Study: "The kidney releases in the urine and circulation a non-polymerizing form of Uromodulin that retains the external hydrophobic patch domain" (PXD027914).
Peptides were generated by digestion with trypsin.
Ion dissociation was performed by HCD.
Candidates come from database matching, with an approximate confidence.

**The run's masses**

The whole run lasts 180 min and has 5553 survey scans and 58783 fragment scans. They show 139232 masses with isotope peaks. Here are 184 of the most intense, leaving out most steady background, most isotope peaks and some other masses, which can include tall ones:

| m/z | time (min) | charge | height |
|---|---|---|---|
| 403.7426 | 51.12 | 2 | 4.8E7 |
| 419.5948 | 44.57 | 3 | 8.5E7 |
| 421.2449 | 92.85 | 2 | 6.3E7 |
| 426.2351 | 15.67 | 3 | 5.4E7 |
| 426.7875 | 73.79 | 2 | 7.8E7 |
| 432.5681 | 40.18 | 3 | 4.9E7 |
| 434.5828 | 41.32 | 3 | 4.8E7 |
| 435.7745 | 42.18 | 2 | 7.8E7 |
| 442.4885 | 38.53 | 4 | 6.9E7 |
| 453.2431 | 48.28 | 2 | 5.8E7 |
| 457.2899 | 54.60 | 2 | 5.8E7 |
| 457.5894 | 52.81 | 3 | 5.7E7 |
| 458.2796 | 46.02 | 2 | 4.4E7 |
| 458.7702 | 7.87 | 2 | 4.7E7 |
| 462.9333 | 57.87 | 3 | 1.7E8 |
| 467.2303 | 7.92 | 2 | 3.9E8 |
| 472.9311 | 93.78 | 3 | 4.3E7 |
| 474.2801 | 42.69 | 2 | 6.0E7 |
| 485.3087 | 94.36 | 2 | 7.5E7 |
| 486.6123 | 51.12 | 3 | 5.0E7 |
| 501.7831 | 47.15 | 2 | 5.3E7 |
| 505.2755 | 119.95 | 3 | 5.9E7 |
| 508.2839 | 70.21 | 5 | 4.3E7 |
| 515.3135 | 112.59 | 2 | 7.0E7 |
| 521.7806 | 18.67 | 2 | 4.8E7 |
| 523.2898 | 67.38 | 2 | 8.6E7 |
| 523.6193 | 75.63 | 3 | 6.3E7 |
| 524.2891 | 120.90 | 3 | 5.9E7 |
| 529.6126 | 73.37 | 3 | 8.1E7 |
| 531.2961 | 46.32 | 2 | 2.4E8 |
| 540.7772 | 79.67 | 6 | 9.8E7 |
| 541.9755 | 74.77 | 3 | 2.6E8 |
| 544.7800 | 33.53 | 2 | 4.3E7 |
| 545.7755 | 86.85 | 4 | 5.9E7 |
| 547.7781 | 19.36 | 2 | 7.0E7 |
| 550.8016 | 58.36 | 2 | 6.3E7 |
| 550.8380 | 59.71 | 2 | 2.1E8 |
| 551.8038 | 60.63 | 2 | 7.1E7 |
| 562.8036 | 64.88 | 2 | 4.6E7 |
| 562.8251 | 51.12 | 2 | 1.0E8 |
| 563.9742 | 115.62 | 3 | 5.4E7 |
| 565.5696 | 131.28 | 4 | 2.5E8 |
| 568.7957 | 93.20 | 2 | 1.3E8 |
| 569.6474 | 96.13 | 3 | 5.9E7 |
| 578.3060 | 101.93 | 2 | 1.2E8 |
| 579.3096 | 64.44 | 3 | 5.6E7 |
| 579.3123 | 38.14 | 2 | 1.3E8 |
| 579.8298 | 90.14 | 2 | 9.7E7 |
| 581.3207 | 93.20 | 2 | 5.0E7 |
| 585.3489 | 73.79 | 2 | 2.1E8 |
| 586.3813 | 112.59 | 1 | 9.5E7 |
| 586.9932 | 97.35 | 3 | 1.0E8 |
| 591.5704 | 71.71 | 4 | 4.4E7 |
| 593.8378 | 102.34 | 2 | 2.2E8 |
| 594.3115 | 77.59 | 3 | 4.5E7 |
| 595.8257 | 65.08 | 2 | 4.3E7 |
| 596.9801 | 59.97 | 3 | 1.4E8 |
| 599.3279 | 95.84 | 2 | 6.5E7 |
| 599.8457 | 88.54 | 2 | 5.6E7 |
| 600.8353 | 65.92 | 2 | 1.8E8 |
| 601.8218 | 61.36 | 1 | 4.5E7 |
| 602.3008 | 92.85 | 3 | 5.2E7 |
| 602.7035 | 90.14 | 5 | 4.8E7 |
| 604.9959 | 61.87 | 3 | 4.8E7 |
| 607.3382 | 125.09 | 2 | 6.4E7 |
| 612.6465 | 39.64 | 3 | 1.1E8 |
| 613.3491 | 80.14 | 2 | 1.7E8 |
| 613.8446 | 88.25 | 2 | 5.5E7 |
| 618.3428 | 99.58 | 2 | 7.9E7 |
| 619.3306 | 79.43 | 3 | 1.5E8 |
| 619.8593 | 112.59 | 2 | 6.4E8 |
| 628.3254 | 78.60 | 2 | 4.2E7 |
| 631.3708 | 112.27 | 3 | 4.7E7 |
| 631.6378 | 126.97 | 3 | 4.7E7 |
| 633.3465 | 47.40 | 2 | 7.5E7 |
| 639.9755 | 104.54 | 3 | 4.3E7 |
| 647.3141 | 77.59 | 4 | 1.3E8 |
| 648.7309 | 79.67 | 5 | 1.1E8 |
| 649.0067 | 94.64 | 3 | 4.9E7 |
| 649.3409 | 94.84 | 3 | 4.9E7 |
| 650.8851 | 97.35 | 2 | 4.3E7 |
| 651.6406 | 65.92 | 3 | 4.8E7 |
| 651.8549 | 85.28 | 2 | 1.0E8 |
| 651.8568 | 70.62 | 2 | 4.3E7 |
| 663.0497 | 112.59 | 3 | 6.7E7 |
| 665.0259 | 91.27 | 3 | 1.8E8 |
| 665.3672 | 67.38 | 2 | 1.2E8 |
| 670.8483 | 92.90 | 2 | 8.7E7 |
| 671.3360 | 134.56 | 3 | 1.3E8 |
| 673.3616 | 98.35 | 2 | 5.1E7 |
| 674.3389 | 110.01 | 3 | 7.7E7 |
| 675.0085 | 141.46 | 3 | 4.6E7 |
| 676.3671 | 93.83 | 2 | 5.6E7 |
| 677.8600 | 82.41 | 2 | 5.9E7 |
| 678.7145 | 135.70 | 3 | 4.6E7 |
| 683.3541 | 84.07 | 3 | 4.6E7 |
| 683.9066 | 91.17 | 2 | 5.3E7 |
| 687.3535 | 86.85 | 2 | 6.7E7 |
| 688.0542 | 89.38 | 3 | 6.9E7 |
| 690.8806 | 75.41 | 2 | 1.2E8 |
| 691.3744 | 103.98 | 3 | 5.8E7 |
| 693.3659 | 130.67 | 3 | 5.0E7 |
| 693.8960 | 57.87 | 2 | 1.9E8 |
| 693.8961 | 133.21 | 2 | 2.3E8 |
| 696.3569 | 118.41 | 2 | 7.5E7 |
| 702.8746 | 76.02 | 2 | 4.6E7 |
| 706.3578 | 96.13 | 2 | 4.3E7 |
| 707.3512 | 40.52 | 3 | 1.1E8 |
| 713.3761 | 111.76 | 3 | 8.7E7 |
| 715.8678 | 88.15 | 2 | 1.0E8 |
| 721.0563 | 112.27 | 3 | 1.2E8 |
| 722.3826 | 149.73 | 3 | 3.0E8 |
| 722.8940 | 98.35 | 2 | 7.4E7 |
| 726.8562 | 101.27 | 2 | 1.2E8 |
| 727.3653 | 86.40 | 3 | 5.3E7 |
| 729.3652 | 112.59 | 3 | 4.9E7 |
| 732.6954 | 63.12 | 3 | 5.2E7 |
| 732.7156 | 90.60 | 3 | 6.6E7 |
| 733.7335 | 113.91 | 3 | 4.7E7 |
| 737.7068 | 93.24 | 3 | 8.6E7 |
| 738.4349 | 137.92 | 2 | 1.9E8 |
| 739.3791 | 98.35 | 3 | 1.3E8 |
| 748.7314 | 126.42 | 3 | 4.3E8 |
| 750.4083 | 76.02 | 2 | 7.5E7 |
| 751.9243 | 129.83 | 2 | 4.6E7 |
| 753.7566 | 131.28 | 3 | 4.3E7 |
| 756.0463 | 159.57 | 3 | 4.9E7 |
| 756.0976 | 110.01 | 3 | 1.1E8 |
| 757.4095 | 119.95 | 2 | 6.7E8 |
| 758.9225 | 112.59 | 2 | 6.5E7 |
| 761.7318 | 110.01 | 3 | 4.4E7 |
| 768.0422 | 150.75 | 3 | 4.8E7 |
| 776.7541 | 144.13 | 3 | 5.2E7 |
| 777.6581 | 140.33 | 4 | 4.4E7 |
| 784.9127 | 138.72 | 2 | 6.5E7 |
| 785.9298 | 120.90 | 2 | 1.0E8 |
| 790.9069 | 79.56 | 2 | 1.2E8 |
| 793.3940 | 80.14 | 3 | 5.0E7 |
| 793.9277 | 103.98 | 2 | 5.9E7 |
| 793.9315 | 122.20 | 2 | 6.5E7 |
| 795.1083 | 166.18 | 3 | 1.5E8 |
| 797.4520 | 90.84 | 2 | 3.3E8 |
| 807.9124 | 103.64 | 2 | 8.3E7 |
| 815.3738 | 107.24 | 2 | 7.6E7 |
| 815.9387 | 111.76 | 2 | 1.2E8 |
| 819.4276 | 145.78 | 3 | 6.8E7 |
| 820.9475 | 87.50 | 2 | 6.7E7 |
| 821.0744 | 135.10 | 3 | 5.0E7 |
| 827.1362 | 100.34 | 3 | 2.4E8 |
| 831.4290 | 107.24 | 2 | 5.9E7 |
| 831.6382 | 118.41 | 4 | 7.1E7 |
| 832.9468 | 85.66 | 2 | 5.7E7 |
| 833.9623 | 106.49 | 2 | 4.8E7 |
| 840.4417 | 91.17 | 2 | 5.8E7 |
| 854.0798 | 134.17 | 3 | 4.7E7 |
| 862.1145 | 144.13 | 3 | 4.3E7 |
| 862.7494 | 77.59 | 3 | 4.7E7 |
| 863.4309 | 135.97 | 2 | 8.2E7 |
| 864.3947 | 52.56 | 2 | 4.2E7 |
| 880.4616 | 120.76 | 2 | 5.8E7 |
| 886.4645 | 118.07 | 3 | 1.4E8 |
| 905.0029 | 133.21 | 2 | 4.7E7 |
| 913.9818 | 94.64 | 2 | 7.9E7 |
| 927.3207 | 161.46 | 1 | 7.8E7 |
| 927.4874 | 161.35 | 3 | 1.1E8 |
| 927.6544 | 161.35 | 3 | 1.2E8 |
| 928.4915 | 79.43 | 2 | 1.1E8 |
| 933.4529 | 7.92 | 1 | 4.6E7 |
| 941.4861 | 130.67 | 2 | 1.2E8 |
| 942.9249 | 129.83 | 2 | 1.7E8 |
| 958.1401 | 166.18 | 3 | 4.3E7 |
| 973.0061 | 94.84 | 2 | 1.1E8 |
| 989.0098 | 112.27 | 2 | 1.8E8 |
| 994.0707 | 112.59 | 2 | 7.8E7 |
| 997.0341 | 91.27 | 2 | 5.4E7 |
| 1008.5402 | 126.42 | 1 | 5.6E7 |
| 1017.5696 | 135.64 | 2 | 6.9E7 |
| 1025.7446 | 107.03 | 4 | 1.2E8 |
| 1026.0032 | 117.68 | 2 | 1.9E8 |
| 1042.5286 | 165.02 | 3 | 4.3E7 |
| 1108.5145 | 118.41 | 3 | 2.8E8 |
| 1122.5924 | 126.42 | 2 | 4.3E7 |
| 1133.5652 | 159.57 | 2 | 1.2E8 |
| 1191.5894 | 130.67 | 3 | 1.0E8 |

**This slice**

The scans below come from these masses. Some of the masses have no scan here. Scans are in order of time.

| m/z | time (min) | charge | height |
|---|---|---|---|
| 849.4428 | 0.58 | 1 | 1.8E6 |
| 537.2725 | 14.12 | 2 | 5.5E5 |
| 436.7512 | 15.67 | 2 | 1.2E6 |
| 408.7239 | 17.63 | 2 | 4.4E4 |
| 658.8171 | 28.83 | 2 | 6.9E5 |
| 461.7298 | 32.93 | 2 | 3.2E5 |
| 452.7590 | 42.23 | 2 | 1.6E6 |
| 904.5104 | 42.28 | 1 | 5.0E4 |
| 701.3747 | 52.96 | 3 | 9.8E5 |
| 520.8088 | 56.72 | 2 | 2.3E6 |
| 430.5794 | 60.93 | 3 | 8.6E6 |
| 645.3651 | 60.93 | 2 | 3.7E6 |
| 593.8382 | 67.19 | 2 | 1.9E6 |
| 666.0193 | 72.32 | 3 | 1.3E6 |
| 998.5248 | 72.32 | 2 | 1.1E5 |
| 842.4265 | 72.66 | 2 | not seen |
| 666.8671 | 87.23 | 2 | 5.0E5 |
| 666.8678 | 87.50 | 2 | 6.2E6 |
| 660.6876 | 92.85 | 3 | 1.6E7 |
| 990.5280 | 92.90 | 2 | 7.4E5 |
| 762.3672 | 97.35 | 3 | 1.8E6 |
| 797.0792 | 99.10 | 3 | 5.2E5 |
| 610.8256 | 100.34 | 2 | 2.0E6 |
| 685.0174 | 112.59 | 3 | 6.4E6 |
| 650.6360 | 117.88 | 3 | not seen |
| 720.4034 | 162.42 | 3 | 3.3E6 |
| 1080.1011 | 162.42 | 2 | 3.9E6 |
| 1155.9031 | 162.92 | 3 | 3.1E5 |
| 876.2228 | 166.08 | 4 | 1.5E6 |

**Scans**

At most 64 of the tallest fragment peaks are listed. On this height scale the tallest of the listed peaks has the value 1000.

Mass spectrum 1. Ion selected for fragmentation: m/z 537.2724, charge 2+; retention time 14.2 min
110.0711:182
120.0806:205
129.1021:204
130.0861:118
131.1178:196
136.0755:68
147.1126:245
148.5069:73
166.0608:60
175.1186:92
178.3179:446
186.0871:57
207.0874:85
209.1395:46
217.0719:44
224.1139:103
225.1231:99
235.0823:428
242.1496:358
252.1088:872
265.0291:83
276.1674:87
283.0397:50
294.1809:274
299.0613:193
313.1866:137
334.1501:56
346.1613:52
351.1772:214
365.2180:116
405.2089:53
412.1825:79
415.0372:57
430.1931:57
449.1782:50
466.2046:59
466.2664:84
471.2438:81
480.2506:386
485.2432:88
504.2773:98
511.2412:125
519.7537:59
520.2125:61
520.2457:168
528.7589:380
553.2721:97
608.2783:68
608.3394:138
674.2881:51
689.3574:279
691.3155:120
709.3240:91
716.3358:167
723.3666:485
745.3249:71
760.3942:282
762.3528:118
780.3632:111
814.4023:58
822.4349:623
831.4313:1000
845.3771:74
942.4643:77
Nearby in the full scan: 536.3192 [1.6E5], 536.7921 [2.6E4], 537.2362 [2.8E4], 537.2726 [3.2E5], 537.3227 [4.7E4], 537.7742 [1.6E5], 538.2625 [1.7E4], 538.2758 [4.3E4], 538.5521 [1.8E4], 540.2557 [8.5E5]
Putative peptide: NHVDAATAFK (99%)
What each peak is:
110.0711: imm(H)
120.0806: imm(F)
129.1021: y1-H2O+
130.0861: y1-NH3+
147.1126: y1+
224.1139: a2+
235.0823: b2-NH3+
252.1088: b2+
294.1809: y2+
334.1501: b3-NH3+
346.1613: b7-H2O++
351.1772: b3+
365.2180: y3+
449.1782: b4-NH3+
466.2046: b4+
466.2664: y4+
471.2438: y9-H2O++
480.2506: y9++
520.2125: b5-NH3+
528.7589: parent-NH3++
608.2783: b6+
608.3394: y6+
691.3155: b7-H2O+
709.3240: b7+
723.3666: y7+
762.3528: b8-H2O+
780.3632: b8+
822.4349: y8+
942.4643: y9-NH3+

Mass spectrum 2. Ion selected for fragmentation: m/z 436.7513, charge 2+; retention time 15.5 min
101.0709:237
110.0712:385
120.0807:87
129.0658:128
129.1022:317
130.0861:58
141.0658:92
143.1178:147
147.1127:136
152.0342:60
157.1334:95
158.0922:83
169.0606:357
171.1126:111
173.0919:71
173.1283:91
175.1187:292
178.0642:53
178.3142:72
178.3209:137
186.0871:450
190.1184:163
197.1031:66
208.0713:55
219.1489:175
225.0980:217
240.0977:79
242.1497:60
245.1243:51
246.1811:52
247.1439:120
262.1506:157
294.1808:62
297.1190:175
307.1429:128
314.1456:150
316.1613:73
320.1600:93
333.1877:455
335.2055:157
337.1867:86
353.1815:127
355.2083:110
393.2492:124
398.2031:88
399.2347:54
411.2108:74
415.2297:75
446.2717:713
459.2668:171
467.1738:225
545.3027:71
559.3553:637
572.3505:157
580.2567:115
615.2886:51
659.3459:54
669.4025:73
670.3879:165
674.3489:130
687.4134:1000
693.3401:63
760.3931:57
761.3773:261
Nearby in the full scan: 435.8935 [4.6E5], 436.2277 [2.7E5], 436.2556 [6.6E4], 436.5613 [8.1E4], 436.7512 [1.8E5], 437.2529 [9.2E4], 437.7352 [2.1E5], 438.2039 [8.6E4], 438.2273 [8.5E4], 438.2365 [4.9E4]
Putative peptide: GQQLLASR (99%)
What each peak is:
101.0709: imm(Q)
158.0922: a2+
169.0606: b2-NH3+
175.1187: y1+
186.0871: b2+
242.1497: int. QL
245.1243: y2-NH3+
262.1506: y2+
297.1190: b3-NH3+
314.1456: b3+
316.1613: y3-NH3+
333.1877: y3+
335.2055: y6-H2O++
399.2347: y7-H2O++
446.2717: y4+
559.3553: y5+
669.4025: y6-H2O+
670.3879: y6-NH3+
687.4134: y6+
Probable co-eluting peptide: KSAQPTLIC(cam)C(cam)K/3 at m/z 435.89, with y1+ 147.1127, y2+ 307.1429, b4+ 415.2297, y3+ 467.1738, y4+ 580.2567, y5+ 693.3401

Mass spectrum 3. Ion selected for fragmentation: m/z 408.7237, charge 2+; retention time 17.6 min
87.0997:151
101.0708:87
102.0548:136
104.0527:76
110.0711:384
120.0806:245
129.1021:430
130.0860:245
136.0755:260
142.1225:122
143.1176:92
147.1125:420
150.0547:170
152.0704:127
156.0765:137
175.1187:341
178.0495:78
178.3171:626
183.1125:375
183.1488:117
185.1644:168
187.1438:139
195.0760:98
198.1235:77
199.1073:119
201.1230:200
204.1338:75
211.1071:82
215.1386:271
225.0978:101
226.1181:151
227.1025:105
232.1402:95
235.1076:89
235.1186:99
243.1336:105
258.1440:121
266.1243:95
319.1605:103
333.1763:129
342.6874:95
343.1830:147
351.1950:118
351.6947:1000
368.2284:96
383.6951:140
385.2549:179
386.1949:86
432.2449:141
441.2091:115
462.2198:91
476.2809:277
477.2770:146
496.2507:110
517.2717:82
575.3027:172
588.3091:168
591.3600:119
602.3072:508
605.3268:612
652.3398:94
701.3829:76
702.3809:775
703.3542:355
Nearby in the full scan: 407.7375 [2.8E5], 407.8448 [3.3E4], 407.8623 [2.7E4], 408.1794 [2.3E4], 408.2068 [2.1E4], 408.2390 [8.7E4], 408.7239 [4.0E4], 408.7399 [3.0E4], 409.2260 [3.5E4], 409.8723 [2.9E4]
Putative peptide: LTGC(cam)PLR (90%)
What each peak is:
175.1187: y1+
187.1438: a2+
215.1386: b2+
368.2284: y3-NH3+
385.2549: y3+
602.3072: y5+
703.3542: y6+

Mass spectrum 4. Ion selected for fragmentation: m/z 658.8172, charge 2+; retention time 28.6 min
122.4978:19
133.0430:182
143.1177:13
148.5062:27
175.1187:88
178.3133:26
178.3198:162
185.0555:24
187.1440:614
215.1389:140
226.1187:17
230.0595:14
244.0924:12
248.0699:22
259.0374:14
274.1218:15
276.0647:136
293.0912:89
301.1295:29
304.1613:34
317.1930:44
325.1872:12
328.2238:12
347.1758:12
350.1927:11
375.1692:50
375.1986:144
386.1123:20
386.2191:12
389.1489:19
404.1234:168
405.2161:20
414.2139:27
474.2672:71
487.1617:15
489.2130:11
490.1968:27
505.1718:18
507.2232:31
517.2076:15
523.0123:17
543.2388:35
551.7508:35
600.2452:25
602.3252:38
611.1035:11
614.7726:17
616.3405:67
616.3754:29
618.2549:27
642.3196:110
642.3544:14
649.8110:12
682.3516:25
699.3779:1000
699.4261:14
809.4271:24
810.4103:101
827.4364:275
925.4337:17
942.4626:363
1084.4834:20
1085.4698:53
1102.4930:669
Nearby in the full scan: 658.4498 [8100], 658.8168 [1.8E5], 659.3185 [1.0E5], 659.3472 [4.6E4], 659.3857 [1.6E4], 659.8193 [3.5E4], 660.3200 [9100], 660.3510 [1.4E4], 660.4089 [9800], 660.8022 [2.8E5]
Putative peptide: TLC(cam)DQPQVAER (99%)
What each peak is:
133.0430: imm(C(cam))
175.1187: y1+
187.1440: a2+
215.1389: b2+
226.1187: int. QP
244.0924: int. DQ
248.0699: int. C(cam)D-CO
274.1218: int. LC(cam)
276.0647: int. C(cam)D
304.1613: y2+
325.1872: int. PQV
347.1758: a3+
350.1927: y6++
375.1692: b3+
375.1986: y3+
389.1489: int. LC(cam)D
404.1234: int. C(cam)DQ
405.2161: y7-H2O++
474.2672: y4+
490.1968: b4+
517.2076: int. LC(cam)DQ
543.2388: y9-NH3++
551.7508: y9++
600.2452: b5-H2O+
602.3252: y5+
618.2549: b5+
649.8110: parent-H2O++
682.3516: y6-NH3+
699.3779: y6+
809.4271: y7-H2O+
810.4103: y7-NH3+
827.4364: y7+
925.4337: y8-NH3+
942.4626: y8+
1084.4834: y9-H2O+
1085.4698: y9-NH3+
1102.4930: y9+

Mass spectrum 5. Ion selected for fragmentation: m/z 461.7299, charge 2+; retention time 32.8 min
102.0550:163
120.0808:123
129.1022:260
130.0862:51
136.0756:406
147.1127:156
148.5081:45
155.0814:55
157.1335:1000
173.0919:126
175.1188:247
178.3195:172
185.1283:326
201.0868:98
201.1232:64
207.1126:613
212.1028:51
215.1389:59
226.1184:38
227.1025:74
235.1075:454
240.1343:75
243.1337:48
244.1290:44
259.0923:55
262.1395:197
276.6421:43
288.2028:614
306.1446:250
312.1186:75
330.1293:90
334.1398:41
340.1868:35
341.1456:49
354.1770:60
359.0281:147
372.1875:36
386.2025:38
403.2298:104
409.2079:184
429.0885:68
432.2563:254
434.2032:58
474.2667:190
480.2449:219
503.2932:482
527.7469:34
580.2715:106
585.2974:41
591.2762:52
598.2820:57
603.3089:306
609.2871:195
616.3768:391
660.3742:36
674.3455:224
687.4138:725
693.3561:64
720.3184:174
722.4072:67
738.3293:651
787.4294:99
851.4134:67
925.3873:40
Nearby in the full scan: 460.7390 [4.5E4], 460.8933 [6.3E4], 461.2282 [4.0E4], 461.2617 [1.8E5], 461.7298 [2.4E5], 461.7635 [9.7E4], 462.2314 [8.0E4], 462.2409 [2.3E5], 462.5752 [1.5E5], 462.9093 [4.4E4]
Putative peptide: ALEEAFDK (99%)
What each peak is:
102.0550: imm(E)
120.0808: imm(F)
129.1022: y1-H2O+
130.0862: y1-NH3+
147.1127: y1+
157.1335: a2+
185.1283: b2+
244.1290: y2-H2O+
262.1395: y2+
312.1186: int. EEA-H2O
330.1293: int. EEA
334.1398: int. AFD
409.2079: y3+
480.2449: y4+
591.2762: y5-H2O+
609.2871: y5+
720.3184: y6-H2O+
738.3293: y6+
851.4134: y7+
Probable co-eluting peptide: EKNPELAEADLR/3 at m/z 462.24, with y1+ 175.1188, y2+ 288.2028, b3+ 372.1875, y3+ 403.2298, y4+ 474.2667, b5+ 598.2820, y5+ 603.3089, y6+ 674.3455, y7+ 787.4294

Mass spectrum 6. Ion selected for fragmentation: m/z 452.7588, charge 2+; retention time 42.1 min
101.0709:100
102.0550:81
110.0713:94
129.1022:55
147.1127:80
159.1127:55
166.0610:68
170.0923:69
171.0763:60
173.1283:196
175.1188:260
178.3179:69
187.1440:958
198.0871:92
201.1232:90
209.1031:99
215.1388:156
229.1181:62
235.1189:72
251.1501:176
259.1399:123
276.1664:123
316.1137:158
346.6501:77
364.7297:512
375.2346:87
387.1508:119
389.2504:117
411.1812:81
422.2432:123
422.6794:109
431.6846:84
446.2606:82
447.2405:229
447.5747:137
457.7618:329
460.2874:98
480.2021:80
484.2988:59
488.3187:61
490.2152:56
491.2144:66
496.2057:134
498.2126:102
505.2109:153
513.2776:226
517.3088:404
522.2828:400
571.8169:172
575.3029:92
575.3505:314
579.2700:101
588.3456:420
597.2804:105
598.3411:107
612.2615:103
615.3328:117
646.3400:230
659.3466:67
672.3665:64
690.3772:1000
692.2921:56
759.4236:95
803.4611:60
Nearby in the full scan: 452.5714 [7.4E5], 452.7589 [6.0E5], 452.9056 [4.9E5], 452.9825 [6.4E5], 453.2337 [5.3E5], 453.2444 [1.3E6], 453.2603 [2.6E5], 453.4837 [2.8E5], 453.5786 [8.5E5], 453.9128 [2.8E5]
Putative peptide: TLDSLVTR (99%)
What each peak is:
175.1188: y1+
187.1440: a2+
215.1388: b2+
259.1399: y2-NH3+
276.1664: y2+
375.2346: y3+
488.3187: y4+
575.3505: y5+
672.3665: y6-H2O+
690.3772: y6+
803.4611: y7+

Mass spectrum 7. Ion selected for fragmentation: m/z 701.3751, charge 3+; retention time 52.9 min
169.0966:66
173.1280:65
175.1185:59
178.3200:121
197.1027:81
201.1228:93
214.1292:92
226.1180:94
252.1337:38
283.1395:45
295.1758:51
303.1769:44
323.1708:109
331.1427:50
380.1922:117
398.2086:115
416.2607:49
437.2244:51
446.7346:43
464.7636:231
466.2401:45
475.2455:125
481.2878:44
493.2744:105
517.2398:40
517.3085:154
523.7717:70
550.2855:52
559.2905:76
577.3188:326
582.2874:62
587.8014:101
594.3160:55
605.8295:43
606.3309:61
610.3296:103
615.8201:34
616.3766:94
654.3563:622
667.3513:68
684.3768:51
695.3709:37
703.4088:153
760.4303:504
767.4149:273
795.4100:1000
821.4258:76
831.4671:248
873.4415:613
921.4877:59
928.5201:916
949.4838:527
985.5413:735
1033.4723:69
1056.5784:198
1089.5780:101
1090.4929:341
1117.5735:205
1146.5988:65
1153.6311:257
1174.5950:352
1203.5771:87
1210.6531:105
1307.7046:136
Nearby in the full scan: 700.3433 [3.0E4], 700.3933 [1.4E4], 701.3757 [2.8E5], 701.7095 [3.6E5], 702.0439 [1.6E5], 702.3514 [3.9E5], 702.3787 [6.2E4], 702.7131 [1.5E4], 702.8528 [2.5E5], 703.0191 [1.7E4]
Putative peptide: GRPGLEGQPGPAGPAGSVTIQR (99%)
What each peak is:
169.0966: int. PA
175.1185: y1+
197.1027: b2-NH3+
214.1292: b2+
226.1180: int. QP
252.1337: int. PGP
283.1395: int. GQP
303.1769: y2+
323.1708: int. PGPA
380.1922: int. QPGP
398.2086: b8++
416.2607: y3+
446.7346: b9++
464.7636: y9++
466.2401: b10-H2O++
475.2455: b10++
481.2878: b5+
493.2744: y10++
517.3085: y4+
523.7717: b11++
550.2855: b12-H2O++
559.2905: b12++
577.3188: y12++
582.2874: int. PGLEGQ
587.8014: b13++
605.8295: y13++
606.3309: y13++ isotope
610.3296: b6+
616.3766: y5+
654.3563: y14++
667.3513: b7+
695.3709: parent-H2O+++
703.4088: y6+
760.4303: y7+
767.4149: a8+
795.4100: b8+
831.4671: y8+
921.4877: a10+
928.5201: y9+
949.4838: b10+
985.5413: y10+
1056.5784: y11+
1089.5780: a12+
1117.5735: b12+
1146.5988: a13+
1153.6311: y12+
1174.5950: b13+
1210.6531: y13+
1307.7046: y14+
Probable co-eluting peptide: SIIGC(cam)PSATGVADR/2 at m/z 702.35, with b2+ 201.1228, y9+ 873.4415, y10+ 1033.4723, y11+ 1090.4929, y12+ 1203.5771

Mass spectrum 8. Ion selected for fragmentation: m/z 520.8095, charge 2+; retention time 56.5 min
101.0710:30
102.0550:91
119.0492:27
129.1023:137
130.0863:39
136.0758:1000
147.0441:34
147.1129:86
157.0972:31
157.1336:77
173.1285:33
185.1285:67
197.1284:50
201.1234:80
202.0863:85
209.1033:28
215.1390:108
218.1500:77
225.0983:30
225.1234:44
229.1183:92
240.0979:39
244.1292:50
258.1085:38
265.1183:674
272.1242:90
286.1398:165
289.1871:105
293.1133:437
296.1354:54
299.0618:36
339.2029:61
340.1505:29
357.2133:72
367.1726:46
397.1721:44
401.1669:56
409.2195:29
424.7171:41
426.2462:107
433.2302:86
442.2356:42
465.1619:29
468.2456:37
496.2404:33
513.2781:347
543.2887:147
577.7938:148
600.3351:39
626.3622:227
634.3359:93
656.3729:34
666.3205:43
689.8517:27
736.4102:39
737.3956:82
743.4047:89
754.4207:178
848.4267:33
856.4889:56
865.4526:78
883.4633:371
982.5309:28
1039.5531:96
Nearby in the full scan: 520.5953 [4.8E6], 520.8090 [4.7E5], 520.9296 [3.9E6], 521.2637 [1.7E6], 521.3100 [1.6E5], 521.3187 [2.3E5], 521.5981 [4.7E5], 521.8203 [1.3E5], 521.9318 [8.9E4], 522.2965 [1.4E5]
Putative peptide: ALLSLPNNAK (90%)
What each peak is:
129.1023: y1-H2O+
130.0863: y1-NH3+
147.1129: y1+
157.1336: a2+
185.1285: b2+
201.1234: y2-NH3+
218.1500: y2+
543.2887: y5+
656.3729: y6+
743.4047: y7+
856.4889: y8+

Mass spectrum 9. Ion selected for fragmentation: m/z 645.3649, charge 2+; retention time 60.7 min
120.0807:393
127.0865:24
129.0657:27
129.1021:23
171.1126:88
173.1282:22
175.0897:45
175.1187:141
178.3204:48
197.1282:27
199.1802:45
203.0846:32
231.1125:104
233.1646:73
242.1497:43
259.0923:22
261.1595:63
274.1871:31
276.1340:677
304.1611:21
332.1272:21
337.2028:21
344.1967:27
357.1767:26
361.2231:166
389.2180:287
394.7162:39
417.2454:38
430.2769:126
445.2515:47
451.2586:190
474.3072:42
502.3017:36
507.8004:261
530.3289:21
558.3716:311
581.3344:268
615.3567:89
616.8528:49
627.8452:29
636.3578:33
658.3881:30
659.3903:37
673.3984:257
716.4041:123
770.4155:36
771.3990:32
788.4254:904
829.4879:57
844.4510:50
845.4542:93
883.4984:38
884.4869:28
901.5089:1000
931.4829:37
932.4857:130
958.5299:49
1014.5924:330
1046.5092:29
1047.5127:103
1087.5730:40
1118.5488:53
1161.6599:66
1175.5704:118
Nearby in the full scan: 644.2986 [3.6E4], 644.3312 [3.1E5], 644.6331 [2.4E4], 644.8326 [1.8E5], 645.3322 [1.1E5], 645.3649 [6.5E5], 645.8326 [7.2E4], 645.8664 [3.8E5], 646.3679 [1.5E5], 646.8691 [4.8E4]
Putative peptide: GAFLIDDKGVVR (99%)
What each peak is:
120.0807: imm(F)
129.0657: b2+
175.1187: y1+
233.1646: int. FL-CO
261.1595: int. FL
274.1871: y2+
276.1340: b3+
337.2028: y6++
361.2231: a4+
389.2180: b4+
394.7162: y7++
430.2769: y4+
451.2586: y8++
474.3072: a5+
502.3017: b5+
507.8004: y9++
558.3716: y5+
581.3344: y10++
616.8528: y11++
636.3578: parent-H2O++
673.3984: y6+
770.4155: y7-H2O+
771.3990: y7-NH3+
788.4254: y7+
883.4984: y8-H2O+
884.4869: y8-NH3+
901.5089: y8+
1014.5924: y9+
1161.6599: y10+
Probable co-eluting peptide: LGADSGEQLLER/2 at m/z 644.33, with b2+ 171.1126, b3+ 242.1497, y2+ 304.1611, b4+ 357.1767, y3+ 417.2454, y4+ 530.3289, y5+ 658.3881, y7+ 844.4510, y8+ 931.4829, y9+ 1046.5092

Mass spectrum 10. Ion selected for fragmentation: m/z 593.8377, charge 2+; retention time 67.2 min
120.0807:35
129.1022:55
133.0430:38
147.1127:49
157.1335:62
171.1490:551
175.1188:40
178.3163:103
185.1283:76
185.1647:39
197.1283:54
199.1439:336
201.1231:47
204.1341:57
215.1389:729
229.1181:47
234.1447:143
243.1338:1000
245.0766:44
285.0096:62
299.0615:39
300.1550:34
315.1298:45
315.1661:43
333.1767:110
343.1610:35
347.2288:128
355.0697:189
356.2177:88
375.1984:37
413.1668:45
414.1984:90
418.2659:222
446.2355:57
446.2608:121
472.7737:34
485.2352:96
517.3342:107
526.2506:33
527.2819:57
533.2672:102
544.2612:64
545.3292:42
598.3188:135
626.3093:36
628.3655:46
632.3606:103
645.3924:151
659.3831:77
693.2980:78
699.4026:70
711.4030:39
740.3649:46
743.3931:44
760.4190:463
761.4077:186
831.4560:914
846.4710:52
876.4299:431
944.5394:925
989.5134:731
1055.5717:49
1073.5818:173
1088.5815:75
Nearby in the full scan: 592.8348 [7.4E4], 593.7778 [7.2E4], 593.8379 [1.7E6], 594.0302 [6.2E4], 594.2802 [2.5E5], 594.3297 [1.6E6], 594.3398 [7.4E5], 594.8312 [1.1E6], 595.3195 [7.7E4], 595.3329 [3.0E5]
Putative peptide: LEIADQVALSK (99%)
What each peak is:
129.1022: y1-H2O+
147.1127: y1+
157.1335: int. IA-CO
185.1283: int. IA
201.1231: int. LS
215.1389: a2+
234.1447: y2+
243.1338: b2+
300.1550: int. IAD
315.1298: int. ADQ
343.1610: int. DQV
347.2288: y3+
356.2177: b3+
414.1984: int. ADQV
418.2659: y4+
472.7737: y9++
517.3342: y5+
628.3655: y6-NH3+
645.3924: y6+
743.3931: y7-NH3+
760.4190: y7+
831.4560: y8+
944.5394: y9+
1055.5717: y10-H2O+
1073.5818: y10+
Probable co-eluting peptide: VVIDESVIEGK/2 at m/z 594.33, with b2+ 199.1439, y2+ 204.1341, y3+ 333.1767, y4+ 446.2608, y5+ 545.3292, y6+ 632.3606, y7+ 761.4077, y8+ 876.4299, y9+ 989.5134, y10+ 1088.5815

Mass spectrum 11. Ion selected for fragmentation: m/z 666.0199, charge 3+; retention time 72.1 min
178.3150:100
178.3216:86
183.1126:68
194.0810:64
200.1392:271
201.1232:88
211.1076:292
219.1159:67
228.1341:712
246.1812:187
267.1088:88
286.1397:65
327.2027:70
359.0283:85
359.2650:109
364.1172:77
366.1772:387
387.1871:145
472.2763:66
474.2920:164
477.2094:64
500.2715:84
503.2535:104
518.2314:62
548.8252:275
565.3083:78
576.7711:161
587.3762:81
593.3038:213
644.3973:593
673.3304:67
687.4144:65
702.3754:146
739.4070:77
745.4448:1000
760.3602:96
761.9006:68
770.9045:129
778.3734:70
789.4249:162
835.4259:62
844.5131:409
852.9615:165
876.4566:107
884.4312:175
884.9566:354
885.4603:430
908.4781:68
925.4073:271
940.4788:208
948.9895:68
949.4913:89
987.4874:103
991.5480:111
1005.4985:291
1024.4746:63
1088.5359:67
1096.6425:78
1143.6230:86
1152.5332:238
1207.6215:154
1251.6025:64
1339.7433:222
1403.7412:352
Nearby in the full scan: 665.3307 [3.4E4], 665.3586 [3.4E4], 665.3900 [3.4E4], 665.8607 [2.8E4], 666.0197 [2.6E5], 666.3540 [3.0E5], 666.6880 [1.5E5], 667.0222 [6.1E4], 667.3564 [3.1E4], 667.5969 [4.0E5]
Putative peptide: VQVEHPVSEM(ox)VTGIDIVK (99%)
What each peak is:
183.1126: int. VT-H2O
200.1392: a2+
201.1232: int. VT
211.1076: b2-NH3+
228.1341: b2+
246.1812: y2+
267.1088: int. EH
286.1397: int. GID
327.2027: b3+
359.2650: y3+
364.1172: int. SEM(ox)
366.1772: int. VEH
387.1871: int. TGID
474.2920: y4+
503.2535: b9++
565.3083: a5+
576.7711: b10++
587.3762: y5+
593.3038: b5+
644.3973: y6+
673.3304: b6-NH3+
702.3754: y13++
745.4448: y7+
761.9006: y14-H2O++
770.9045: y14++
789.4249: b7+
835.4259: y15++
844.5131: y8+
852.9615: y16-CH4SO++
876.4566: b8+
884.9566: y16++
885.4603: y16++ isotope
940.4788: y17-NH3++
948.9895: y17++
949.4913: y17++ isotope
987.4874: b9-H2O+
991.5480: y9+
1005.4985: b9+
1088.5359: b10-CH4SO+
1143.6230: y11-CH4SO+
1152.5332: b10+
1207.6215: y11+
1251.6025: b11+
1339.7433: y13-CH4SO+
1403.7412: y13+

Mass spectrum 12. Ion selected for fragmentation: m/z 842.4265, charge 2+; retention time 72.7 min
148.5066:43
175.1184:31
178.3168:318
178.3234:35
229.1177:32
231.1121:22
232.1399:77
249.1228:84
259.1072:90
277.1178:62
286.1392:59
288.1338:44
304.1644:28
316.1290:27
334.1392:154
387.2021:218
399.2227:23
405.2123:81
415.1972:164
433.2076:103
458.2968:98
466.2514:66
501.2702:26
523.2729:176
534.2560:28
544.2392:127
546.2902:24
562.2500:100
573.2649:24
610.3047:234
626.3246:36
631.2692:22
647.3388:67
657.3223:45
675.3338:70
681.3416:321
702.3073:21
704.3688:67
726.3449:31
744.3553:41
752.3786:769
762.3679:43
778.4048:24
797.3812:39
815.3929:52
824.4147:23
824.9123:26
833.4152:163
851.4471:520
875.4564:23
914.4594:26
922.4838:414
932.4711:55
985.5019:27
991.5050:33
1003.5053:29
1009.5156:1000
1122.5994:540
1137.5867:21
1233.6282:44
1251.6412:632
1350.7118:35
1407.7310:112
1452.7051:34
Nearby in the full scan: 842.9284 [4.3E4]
Putative peptide: EFGVELSAVAASGPHGR (99%)
What each peak is:
175.1184: y1+
229.1177: int. VE
232.1399: y2+
249.1228: a2+
259.1072: b2-H2O+
277.1178: b2+
286.1392: int. GVE
304.1644: int. FGV
316.1290: b3-H2O+
334.1392: b3+
399.2227: int. GVEL
405.2123: a4+
415.1972: b4-H2O+
433.2076: b4+
466.2514: y4+
523.2729: y5+
534.2560: a5+
544.2392: b5-H2O+
562.2500: b5+
610.3047: y6+
626.3246: y13++
647.3388: a6+
657.3223: b6-H2O+
675.3338: b6+
681.3416: y7+
704.3688: y15++
744.3553: b7-H2O+
752.3786: y8+
762.3679: b7+
815.3929: b8-H2O+
851.4471: y9+
914.4594: b9-H2O+
922.4838: y10+
932.4711: b9+
985.5019: b10-H2O+
991.5050: y11-H2O+
1003.5053: b10+
1009.5156: y11+
1122.5994: y12+
1233.6282: y13-H2O+
1251.6412: y13+
1350.7118: y14+
1407.7310: y15+
1452.7051: b15+

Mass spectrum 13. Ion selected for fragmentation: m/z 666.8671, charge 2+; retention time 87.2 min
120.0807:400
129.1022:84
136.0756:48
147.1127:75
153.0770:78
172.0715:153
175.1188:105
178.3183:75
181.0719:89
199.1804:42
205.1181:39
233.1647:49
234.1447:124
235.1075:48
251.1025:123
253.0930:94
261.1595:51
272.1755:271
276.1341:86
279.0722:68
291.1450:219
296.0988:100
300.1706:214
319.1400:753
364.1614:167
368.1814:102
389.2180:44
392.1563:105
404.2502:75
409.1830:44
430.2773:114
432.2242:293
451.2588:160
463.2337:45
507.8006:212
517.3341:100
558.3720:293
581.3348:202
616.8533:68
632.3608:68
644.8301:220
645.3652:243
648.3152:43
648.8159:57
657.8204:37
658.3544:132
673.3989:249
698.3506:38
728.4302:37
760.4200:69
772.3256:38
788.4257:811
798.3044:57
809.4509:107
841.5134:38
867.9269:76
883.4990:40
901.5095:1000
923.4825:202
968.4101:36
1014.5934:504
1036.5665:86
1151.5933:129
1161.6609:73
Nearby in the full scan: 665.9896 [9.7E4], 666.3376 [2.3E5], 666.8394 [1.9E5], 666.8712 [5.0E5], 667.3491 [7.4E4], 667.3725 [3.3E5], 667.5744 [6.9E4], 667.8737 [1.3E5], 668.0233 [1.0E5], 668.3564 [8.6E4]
Relative to scan 9, this peptide measures about 43.00 Da heavier. The peaks in common include that scan's y7+, y8+, y8++, y9+, y9++, y10+, y10++ and y11++. Moved by the same mass: scan 9's b2+ to 172.0715, b3+ to 319.1400, b4+ to 432.2242.
Putative peptide: (carb)-GAFLIDDKGVVR (85%); else another sequence or form (15%)
What each peak is:
120.0807: imm(F)
172.0715: b2+
175.1188: y1+
233.1647: int. FL-CO
261.1595: int. FL
291.1450: a3+
319.1400: b3+
430.2773: y4+
432.2242: b4+
451.2588: y8++
507.8006: y9++
558.3720: y5+
581.3348: y10++
616.8533: y11++
658.3544: parent-NH3++
673.3989: y6+
788.4257: y7+
883.4990: y8-H2O+
901.5095: y8+
1014.5934: y9+
1161.6609: y10+

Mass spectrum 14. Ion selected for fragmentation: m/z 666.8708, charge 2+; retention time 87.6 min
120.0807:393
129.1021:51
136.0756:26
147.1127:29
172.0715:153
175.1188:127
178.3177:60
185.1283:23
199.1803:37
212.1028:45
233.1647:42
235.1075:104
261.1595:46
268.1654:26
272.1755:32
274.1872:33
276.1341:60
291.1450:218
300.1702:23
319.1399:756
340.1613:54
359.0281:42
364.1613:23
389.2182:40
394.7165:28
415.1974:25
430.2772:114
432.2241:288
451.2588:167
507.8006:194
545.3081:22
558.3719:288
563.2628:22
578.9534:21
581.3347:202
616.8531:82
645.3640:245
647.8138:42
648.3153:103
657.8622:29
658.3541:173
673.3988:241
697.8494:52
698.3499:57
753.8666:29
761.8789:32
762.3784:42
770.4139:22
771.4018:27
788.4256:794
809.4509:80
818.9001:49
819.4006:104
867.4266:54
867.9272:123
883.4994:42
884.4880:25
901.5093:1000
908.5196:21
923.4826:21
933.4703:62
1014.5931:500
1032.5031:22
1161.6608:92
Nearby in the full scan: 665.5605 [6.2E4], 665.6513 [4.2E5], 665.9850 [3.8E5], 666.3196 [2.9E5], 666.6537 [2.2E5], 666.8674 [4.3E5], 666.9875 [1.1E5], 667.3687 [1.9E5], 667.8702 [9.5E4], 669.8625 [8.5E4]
The same precursor as scan 13 and at about the same time. The peaks in common include scan 13's y7+, y8+, y8++, y9+, y9++, y10+, y10++ and y11++.
Putative peptide: (carb)-GAFLIDDKGVVR (85%); else another sequence or form (15%)
What each peak is:
120.0807: imm(F)
172.0715: b2+
175.1188: y1+
233.1647: int. FL-CO
261.1595: int. FL
274.1872: y2+
291.1450: a3+
319.1399: b3+
394.7165: y7++
430.2772: y4+
432.2241: b4+
451.2588: y8++
507.8006: y9++
545.3081: b5+
558.3719: y5+
581.3347: y10++
616.8531: y11++
657.8622: parent-H2O++
658.3541: parent-NH3++
673.3988: y6+
770.4139: y7-H2O+
771.4018: y7-NH3+
788.4256: y7+
883.4994: y8-H2O+
884.4880: y8-NH3+
901.5093: y8+
1014.5931: y9+
1161.6608: y10+

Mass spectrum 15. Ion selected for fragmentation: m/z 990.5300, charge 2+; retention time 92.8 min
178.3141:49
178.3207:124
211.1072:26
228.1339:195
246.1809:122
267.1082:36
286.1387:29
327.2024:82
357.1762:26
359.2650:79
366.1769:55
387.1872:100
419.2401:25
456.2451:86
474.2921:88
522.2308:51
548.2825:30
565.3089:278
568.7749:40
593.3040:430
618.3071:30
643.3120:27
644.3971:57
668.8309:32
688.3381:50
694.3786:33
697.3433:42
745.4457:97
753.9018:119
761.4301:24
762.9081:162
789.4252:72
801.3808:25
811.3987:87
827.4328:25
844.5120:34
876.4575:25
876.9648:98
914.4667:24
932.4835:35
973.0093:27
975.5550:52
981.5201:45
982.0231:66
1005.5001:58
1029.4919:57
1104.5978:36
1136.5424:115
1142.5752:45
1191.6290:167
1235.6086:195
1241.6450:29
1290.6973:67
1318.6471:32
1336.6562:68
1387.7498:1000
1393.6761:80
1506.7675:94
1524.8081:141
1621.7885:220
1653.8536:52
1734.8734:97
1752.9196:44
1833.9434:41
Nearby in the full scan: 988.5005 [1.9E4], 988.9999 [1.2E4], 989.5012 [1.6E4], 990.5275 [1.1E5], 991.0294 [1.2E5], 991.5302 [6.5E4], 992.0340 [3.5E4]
Compared with scan 11, the neutral mass is about 15.99 Da lighter. Recurring here: that scan's b8+, b9+, y2+, y3+, y4+, y6+, y7+ and y8+. Shifted by that mass, divided by the ion's charge: that scan's b10+ to 1136.5424, b10++ to 568.7749, b11+ to 1235.6086, y9+ to 975.5550, y11+ to 1191.6290.
Putative peptide: VQVEHPVSEMVTGIDIVK (99%)
What each peak is:
211.1072: b2-NH3+
228.1339: b2+
246.1809: y2+
267.1082: int. EH
286.1387: int. GID
327.2024: b3+
357.1762: int. QVE
359.2650: y3+
366.1769: int. VEH
387.1872: int. TGID
456.2451: b4+
474.2921: y4+
565.3089: a5+
568.7749: b10++
593.3040: b5+
618.3071: b11++
643.3120: int. PVSEMV
644.3971: y6+
668.8309: b12++
688.3381: b13-H2O++
694.3786: y13++
697.3433: b13++
745.4457: y7+
753.9018: y14-H2O++
761.4301: a7+
762.9081: y14++
789.4252: b7+
811.3987: b15++
827.4328: y15++
844.5120: y8+
876.4575: b8+
876.9648: y16++
932.4835: y17-NH3++
975.5550: y9+
981.5201: parent-H2O++
982.0231: parent-NH3++
1005.5001: b9+
1104.5978: y10+
1136.5424: b10+
1191.6290: y11+
1235.6086: b11+
1290.6973: y12+
1318.6471: b12-H2O+
1336.6562: b12+
1387.7498: y13+
1393.6761: b13+
1506.7675: b14+
1524.8081: y14+
1621.7885: b15+
1653.8536: y15+
1734.8734: b16+
1752.9196: y16+
1833.9434: b17+

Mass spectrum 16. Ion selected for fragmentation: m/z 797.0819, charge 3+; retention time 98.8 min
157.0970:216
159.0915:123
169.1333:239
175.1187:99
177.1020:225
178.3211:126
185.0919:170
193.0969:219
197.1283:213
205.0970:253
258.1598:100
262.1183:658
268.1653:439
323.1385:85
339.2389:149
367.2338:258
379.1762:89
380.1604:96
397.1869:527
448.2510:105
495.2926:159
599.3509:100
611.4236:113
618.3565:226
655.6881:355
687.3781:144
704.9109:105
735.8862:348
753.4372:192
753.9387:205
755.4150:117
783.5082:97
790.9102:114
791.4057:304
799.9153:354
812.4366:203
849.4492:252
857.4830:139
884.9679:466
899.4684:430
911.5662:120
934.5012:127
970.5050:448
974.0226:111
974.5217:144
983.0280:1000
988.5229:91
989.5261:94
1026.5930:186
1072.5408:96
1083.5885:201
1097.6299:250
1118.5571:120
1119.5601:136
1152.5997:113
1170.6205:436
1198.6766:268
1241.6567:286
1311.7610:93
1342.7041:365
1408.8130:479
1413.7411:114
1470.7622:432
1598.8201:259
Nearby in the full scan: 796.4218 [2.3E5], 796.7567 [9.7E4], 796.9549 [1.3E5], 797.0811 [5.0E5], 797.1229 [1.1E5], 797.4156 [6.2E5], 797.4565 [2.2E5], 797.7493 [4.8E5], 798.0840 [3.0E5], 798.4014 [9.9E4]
Putative peptide: GFGYPVAVQGATASLASGHGLTATR (99%)
What each peak is:
169.1333: int. PV-CO
175.1187: y1+
177.1020: a2+
197.1283: int. PV
205.0970: b2+
262.1183: b3+
268.1653: int. PVA
367.2338: int. PVAV
448.2510: y4+
495.2926: int. PVAVQ
618.3565: y6+
735.8862: y16++
755.4150: y7+
790.9102: y17-H2O++
791.4057: b8+
799.9153: y17++
812.4366: y8+
849.4492: y18++
884.9679: y19++
899.4684: y9+
934.5012: y20++
970.5050: y10+
974.0226: y21-H2O++
974.5217: y21-NH3++
983.0280: y21++
1083.5885: y11+
1170.6205: y12+
1241.6567: y13+
1342.7041: y14+
1413.7411: y15+
1470.7622: y16+
1598.8201: y17+

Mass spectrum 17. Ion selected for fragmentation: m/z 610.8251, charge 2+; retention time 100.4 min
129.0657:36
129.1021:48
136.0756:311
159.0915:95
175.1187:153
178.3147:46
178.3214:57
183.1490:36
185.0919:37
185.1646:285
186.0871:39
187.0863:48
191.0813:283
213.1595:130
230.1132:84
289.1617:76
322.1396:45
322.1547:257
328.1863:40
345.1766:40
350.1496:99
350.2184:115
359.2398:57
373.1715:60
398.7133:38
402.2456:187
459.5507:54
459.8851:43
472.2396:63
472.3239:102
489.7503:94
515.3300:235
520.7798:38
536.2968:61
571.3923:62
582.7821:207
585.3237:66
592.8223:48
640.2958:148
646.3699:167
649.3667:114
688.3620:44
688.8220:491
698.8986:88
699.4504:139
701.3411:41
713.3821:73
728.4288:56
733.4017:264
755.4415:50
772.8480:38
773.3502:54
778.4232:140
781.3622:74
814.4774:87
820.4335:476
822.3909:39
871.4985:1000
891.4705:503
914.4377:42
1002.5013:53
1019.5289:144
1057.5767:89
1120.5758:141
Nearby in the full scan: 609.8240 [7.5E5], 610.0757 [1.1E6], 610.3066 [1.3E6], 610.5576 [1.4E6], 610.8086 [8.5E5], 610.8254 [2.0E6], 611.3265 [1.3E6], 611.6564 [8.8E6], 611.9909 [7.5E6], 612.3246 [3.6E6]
Putative peptide: YWGDQVLALR (99%)
What each peak is:
136.0756: imm(Y)
159.0915: imm(W)
175.1187: y1+
322.1547: a2+
350.1496: b2+
359.2398: y3+
472.3239: y4+
520.7798: y9-NH3++
571.3923: y5+
699.4504: y6+
814.4774: y7+
871.4985: y8+
1057.5767: y9+

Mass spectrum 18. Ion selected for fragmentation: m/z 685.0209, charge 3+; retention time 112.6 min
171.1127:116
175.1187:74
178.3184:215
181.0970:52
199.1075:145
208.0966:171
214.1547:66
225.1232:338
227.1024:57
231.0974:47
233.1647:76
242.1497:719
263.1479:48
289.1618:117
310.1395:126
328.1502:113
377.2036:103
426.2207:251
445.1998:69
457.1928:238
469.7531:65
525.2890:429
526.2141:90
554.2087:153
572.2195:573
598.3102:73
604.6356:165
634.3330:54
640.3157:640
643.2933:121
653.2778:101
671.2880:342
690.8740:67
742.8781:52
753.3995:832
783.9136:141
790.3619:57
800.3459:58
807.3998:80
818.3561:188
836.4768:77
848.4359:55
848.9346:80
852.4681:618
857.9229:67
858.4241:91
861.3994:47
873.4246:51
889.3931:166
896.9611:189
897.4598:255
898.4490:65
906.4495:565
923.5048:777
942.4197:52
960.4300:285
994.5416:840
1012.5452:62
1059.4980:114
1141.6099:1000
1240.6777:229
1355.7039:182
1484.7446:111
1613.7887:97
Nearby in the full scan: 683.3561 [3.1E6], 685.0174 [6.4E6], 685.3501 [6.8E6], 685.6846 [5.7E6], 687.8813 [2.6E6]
Putative peptide: LQPTEEDVFAAVIDVHNR (90%)
What each peak is:
171.1127: int. AV
175.1187: y1+
181.0970: int. PT-H2O
199.1075: int. PT
214.1547: a2+
225.1232: b2-NH3+
231.0974: int. TE
242.1497: b2+
263.1479: y4++
289.1618: y2+
310.1395: int. PTE-H2O
328.1502: int. PTE
377.2036: y6++
426.2207: y3+
457.1928: int. PTEE
525.2890: y4+
572.2195: int. PTEED
604.6356: y16+++
640.3157: y5+
671.2880: int. PTEEDV
742.8781: y13++
753.3995: y6+
807.3998: y14++
852.4681: y7+
857.9229: y15++
858.4241: y15++ isotope
906.4495: y16++
923.5048: y8+
994.5416: y9+
1059.4980: b9+
1141.6099: y10+
1240.6777: y11+
1355.7039: y12+
1484.7446: y13+
1613.7887: y14+

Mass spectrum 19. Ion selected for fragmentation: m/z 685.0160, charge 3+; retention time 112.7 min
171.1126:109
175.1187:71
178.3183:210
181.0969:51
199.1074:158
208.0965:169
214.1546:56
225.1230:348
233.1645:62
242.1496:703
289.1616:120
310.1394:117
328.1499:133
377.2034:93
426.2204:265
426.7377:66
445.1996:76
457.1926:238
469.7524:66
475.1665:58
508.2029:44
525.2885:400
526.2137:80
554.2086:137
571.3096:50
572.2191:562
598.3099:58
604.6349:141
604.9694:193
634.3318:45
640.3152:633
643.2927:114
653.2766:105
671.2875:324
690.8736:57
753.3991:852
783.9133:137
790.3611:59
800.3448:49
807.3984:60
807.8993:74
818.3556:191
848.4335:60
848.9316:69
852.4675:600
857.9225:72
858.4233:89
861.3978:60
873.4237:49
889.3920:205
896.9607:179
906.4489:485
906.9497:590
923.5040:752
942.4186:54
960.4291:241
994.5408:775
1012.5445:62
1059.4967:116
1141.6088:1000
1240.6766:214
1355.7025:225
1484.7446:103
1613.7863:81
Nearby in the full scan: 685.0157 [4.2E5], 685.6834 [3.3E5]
The same precursor as scan 18 and at about the same time. Recurring here: that scan's y11+, y12+, y13+, y14+, y14++, y15++, y16++ and y16+++.
Putative peptide: LQPTEEDVFAAVIDVHNR (99%)
What each peak is:
171.1126: int. AV
175.1187: y1+
181.0969: int. PT-H2O
199.1074: int. PT
214.1546: a2+
225.1230: b2-NH3+
242.1496: b2+
289.1616: y2+
310.1394: int. PTE-H2O
328.1499: int. PTE
377.2034: y6++
426.2204: y3+
426.7377: y7++
457.1926: int. PTEE
475.1665: int. TEED
525.2885: y4+
571.3096: y10++
572.2191: int. PTEED
604.6349: y16+++
604.9694: y16+++ isotope
640.3152: y5+
671.2875: int. PTEEDV
753.3991: y6+
807.3984: y14++
807.8993: y14++ isotope
852.4675: y7+
857.9225: y15++
858.4233: y15++ isotope
906.4489: y16++
906.9497: y16++ isotope
923.5040: y8+
994.5408: y9+
1059.4967: b9+
1141.6088: y10+
1240.6766: y11+
1355.7025: y12+
1484.7446: y13+
1613.7863: y14+

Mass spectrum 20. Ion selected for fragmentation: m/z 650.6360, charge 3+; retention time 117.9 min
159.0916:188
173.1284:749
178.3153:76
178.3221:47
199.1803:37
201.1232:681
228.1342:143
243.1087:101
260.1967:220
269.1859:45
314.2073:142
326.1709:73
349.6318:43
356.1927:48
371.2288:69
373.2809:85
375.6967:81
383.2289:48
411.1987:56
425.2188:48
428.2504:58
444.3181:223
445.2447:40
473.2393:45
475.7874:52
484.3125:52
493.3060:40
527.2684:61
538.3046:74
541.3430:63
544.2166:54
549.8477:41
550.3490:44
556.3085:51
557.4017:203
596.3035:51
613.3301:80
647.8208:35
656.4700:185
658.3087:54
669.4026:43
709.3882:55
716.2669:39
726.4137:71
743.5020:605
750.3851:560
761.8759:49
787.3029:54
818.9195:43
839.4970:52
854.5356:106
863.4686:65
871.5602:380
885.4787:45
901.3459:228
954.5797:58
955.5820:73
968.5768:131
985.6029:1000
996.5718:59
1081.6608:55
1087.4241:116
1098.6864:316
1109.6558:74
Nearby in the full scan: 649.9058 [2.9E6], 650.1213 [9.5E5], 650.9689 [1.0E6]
Putative peptide: THDM(ox)NTANWIPDLFMK (90%)
What each peak is:
159.0916: imm(W)
349.6318: b6-H2O++
375.6967: y6++
425.2188: y3+
538.3046: y4+
544.2166: b9++
716.2669: b6+
750.3851: y6+
787.3029: b7+
863.4686: y7+
901.3459: b8+
1087.4241: b9+
Probable co-eluting peptide: SLINQSVIAILK/2 at m/z 649.91, with b2+ 201.1232, y2+ 260.1967, b3+ 314.2073, y3+ 373.2809, b4+ 428.2504, y4+ 444.3181, b5+ 556.3085, y5+ 557.4017, y6+ 656.4700, y7+ 743.5020, y8+ 871.5602, y9+ 985.6029, y10+ 1098.6864

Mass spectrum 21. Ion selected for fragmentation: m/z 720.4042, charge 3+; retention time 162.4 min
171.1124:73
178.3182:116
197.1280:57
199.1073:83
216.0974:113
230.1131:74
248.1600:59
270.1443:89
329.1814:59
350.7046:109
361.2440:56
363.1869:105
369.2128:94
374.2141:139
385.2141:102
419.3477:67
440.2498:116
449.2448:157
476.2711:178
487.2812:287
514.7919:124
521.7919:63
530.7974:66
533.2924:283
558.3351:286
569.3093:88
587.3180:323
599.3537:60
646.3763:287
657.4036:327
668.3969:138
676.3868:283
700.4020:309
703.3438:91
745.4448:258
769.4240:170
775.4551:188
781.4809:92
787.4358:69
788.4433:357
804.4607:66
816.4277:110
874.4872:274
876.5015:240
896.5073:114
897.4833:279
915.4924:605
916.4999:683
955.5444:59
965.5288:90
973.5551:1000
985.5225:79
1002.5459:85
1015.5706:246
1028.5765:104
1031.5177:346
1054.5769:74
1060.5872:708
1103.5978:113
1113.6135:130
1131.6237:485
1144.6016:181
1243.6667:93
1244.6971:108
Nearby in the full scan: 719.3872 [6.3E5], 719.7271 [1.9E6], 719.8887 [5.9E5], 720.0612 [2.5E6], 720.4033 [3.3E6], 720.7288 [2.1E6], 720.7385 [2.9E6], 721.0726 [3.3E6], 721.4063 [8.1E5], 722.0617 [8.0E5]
Putative peptide: TPAVAFLSQLASPTVSILSEK (99%)
What each peak is:
171.1124: a2+
199.1073: b2+
216.0974: int. SQ
270.1443: b3+
329.1814: int. LSQ
363.1869: y3+
369.2128: b4+
440.2498: b5+
476.2711: y4+
487.2812: y9++
521.7919: y10-H2O++
530.7974: y10++
569.3093: b6-H2O+
587.3180: b6+
599.3537: int. PAVAFL
676.3868: y6+
700.4020: b7+
769.4240: b8-H2O+
775.4551: y7+
787.4358: b8+
876.5015: y8+
897.4833: b9-H2O+
915.4924: b9+
916.4999: b9+ isotope
955.5444: y9-H2O+
973.5551: y9+
1028.5765: b10+
1060.5872: y10+
1113.6135: y11-H2O+
1131.6237: y11+
1244.6971: y12+

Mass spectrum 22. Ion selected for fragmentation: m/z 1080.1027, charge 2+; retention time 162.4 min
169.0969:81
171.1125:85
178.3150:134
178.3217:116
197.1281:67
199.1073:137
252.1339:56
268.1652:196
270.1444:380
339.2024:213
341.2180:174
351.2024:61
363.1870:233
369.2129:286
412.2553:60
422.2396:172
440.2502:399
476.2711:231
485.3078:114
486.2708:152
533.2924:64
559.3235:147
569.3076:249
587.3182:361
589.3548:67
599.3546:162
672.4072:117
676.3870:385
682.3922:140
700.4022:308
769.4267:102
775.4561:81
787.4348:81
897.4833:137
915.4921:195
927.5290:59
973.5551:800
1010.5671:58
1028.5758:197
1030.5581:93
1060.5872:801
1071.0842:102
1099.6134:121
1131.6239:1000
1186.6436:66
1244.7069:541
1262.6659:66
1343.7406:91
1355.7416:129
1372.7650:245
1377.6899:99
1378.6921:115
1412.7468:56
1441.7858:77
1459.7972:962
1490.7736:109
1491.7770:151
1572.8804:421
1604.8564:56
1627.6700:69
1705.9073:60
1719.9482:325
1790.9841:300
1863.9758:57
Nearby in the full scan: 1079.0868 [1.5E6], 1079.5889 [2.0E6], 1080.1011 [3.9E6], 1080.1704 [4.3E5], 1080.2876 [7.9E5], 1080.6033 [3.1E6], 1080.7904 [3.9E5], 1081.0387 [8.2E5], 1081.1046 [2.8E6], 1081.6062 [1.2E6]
The same neutral mass as scan 21, at another charge and at about the same time. The peaks in common include scan 21's y3+, y4+, y6+, y7+, y9+, y10+, y11+ and y12+.
Putative peptide: TPAVAFLSQLASPTVSILSEK (99%)
What each peak is:
169.0969: int. PA
171.1125: a2+
199.1073: b2+
252.1339: b3-H2O+
268.1652: int. PAV
270.1444: b3+
339.2024: int. PAVA
341.2180: a4+
351.2024: b4-H2O+
363.1870: y3+
369.2129: b4+
412.2553: a5+
422.2396: b5-H2O+
440.2502: b5+
476.2711: y4+
486.2708: int. PAVAF
559.3235: a6+
569.3076: b6-H2O+
587.3182: b6+
589.3548: y5+
599.3546: int. PAVAFL
672.4072: a7+
676.3870: y6+
682.3922: b7-H2O+
700.4022: b7+
769.4267: b8-H2O+
775.4561: y7+
787.4348: b8+
897.4833: b9-H2O+
915.4921: b9+
973.5551: y9+
1010.5671: b10-H2O+
1028.5758: b10+
1060.5872: y10+
1099.6134: b11+
1131.6239: y11+
1186.6436: b12+
1244.7069: y12+
1355.7416: y13-NH3+
1372.7650: y13+
1441.7858: y14-H2O+
1459.7972: y14+
1572.8804: y15+
1719.9482: y16+
1790.9841: y17+

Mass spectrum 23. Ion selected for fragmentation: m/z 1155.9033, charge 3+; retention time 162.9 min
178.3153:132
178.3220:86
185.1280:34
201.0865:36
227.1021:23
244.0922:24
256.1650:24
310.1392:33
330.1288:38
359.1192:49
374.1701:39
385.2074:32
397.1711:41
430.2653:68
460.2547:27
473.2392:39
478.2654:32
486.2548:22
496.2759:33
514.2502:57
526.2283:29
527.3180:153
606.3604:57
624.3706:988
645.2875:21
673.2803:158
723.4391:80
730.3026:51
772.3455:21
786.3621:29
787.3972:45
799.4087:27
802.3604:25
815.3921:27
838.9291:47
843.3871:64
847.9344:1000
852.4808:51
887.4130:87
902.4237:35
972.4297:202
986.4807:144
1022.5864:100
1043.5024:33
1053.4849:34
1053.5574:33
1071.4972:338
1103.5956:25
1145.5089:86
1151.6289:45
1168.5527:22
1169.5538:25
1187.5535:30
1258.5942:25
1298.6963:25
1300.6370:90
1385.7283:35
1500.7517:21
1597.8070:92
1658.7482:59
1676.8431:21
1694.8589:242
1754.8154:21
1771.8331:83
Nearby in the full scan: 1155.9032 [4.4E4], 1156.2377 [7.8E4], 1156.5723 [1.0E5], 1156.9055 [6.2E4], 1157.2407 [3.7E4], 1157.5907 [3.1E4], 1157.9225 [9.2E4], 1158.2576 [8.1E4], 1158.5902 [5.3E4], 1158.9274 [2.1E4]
Putative peptide: ALAEEPEFVSNIDQDLPPDSFEGLEVPPPSVK (99%)
What each peak is:
185.1280: b2+
201.0865: int. AE
227.1021: int. EP
244.0922: int. DQ
256.1650: b3+
310.1392: int. PPD
330.1288: int. AEE
359.1192: int. DQD
374.1701: int. PEF
385.2074: b4+
397.1711: int. PPDS
430.2653: y4+
473.2392: int. PEFV
478.2654: int. PPPSV
486.2548: a5+
514.2502: b5+
527.3180: y5+
606.3604: y6-H2O+
624.3706: y6+
673.2803: int. PPDSFE
723.4391: y7+
799.4087: y15++
838.9291: y16-H2O++
847.9344: y16++
852.4808: y8+
887.4130: b8+
986.4807: b9+
1022.5864: y10+
1151.6289: y11+
1169.5538: b11-H2O+
1187.5535: b11+
1298.6963: y12+
1300.6370: b12+
1385.7283: y13+
1500.7517: y14+
1597.8070: y15+
1658.7482: b15+
1676.8431: y16-H2O+
1694.8589: y16+
1754.8154: b16-NH3+
1771.8331: b16+

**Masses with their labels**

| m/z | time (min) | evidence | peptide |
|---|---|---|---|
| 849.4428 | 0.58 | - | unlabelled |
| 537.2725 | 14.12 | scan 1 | NHVDAATAFK |
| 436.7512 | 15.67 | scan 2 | GQQLLASR |
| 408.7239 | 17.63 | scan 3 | LTGC(cam)PLR |
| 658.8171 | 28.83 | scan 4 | TLC(cam)DQPQVAER |
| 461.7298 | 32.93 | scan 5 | ALEEAFDK |
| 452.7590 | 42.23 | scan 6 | TLDSLVTR |
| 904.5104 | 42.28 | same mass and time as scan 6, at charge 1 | TLDSLVTR |
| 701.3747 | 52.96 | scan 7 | GRPGLEGQPGPAGPAGSVTIQR |
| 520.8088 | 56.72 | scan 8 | ALLSLPNNAK |
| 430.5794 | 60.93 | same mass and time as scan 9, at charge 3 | GAFLIDDKGVVR |
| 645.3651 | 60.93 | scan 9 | GAFLIDDKGVVR |
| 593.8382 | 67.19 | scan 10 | LEIADQVALSK |
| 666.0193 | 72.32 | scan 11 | VQVEHPVSEM(ox)VTGIDIVK |
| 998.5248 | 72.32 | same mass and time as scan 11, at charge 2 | VQVEHPVSEM(ox)VTGIDIVK |
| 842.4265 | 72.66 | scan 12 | EFGVELSAVAASGPHGR |
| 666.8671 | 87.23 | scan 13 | (carb)-GAFLIDDKGVVR |
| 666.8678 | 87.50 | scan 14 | (carb)-GAFLIDDKGVVR |
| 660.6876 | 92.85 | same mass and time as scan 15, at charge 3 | VQVEHPVSEMVTGIDIVK |
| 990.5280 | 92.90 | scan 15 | VQVEHPVSEMVTGIDIVK |
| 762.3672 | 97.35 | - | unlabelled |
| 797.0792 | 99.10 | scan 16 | GFGYPVAVQGATASLASGHGLTATR |
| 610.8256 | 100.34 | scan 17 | YWGDQVLALR |
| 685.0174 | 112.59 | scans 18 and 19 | LQPTEEDVFAAVIDVHNR |
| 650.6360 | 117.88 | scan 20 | THDM(ox)NTANWIPDLFMK |
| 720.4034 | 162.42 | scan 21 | TPAVAFLSQLASPTVSILSEK |
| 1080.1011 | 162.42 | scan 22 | TPAVAFLSQLASPTVSILSEK |
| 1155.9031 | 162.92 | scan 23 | ALAEEPEFVSNIDQDLPPDSFEGLEVPPPSVK |
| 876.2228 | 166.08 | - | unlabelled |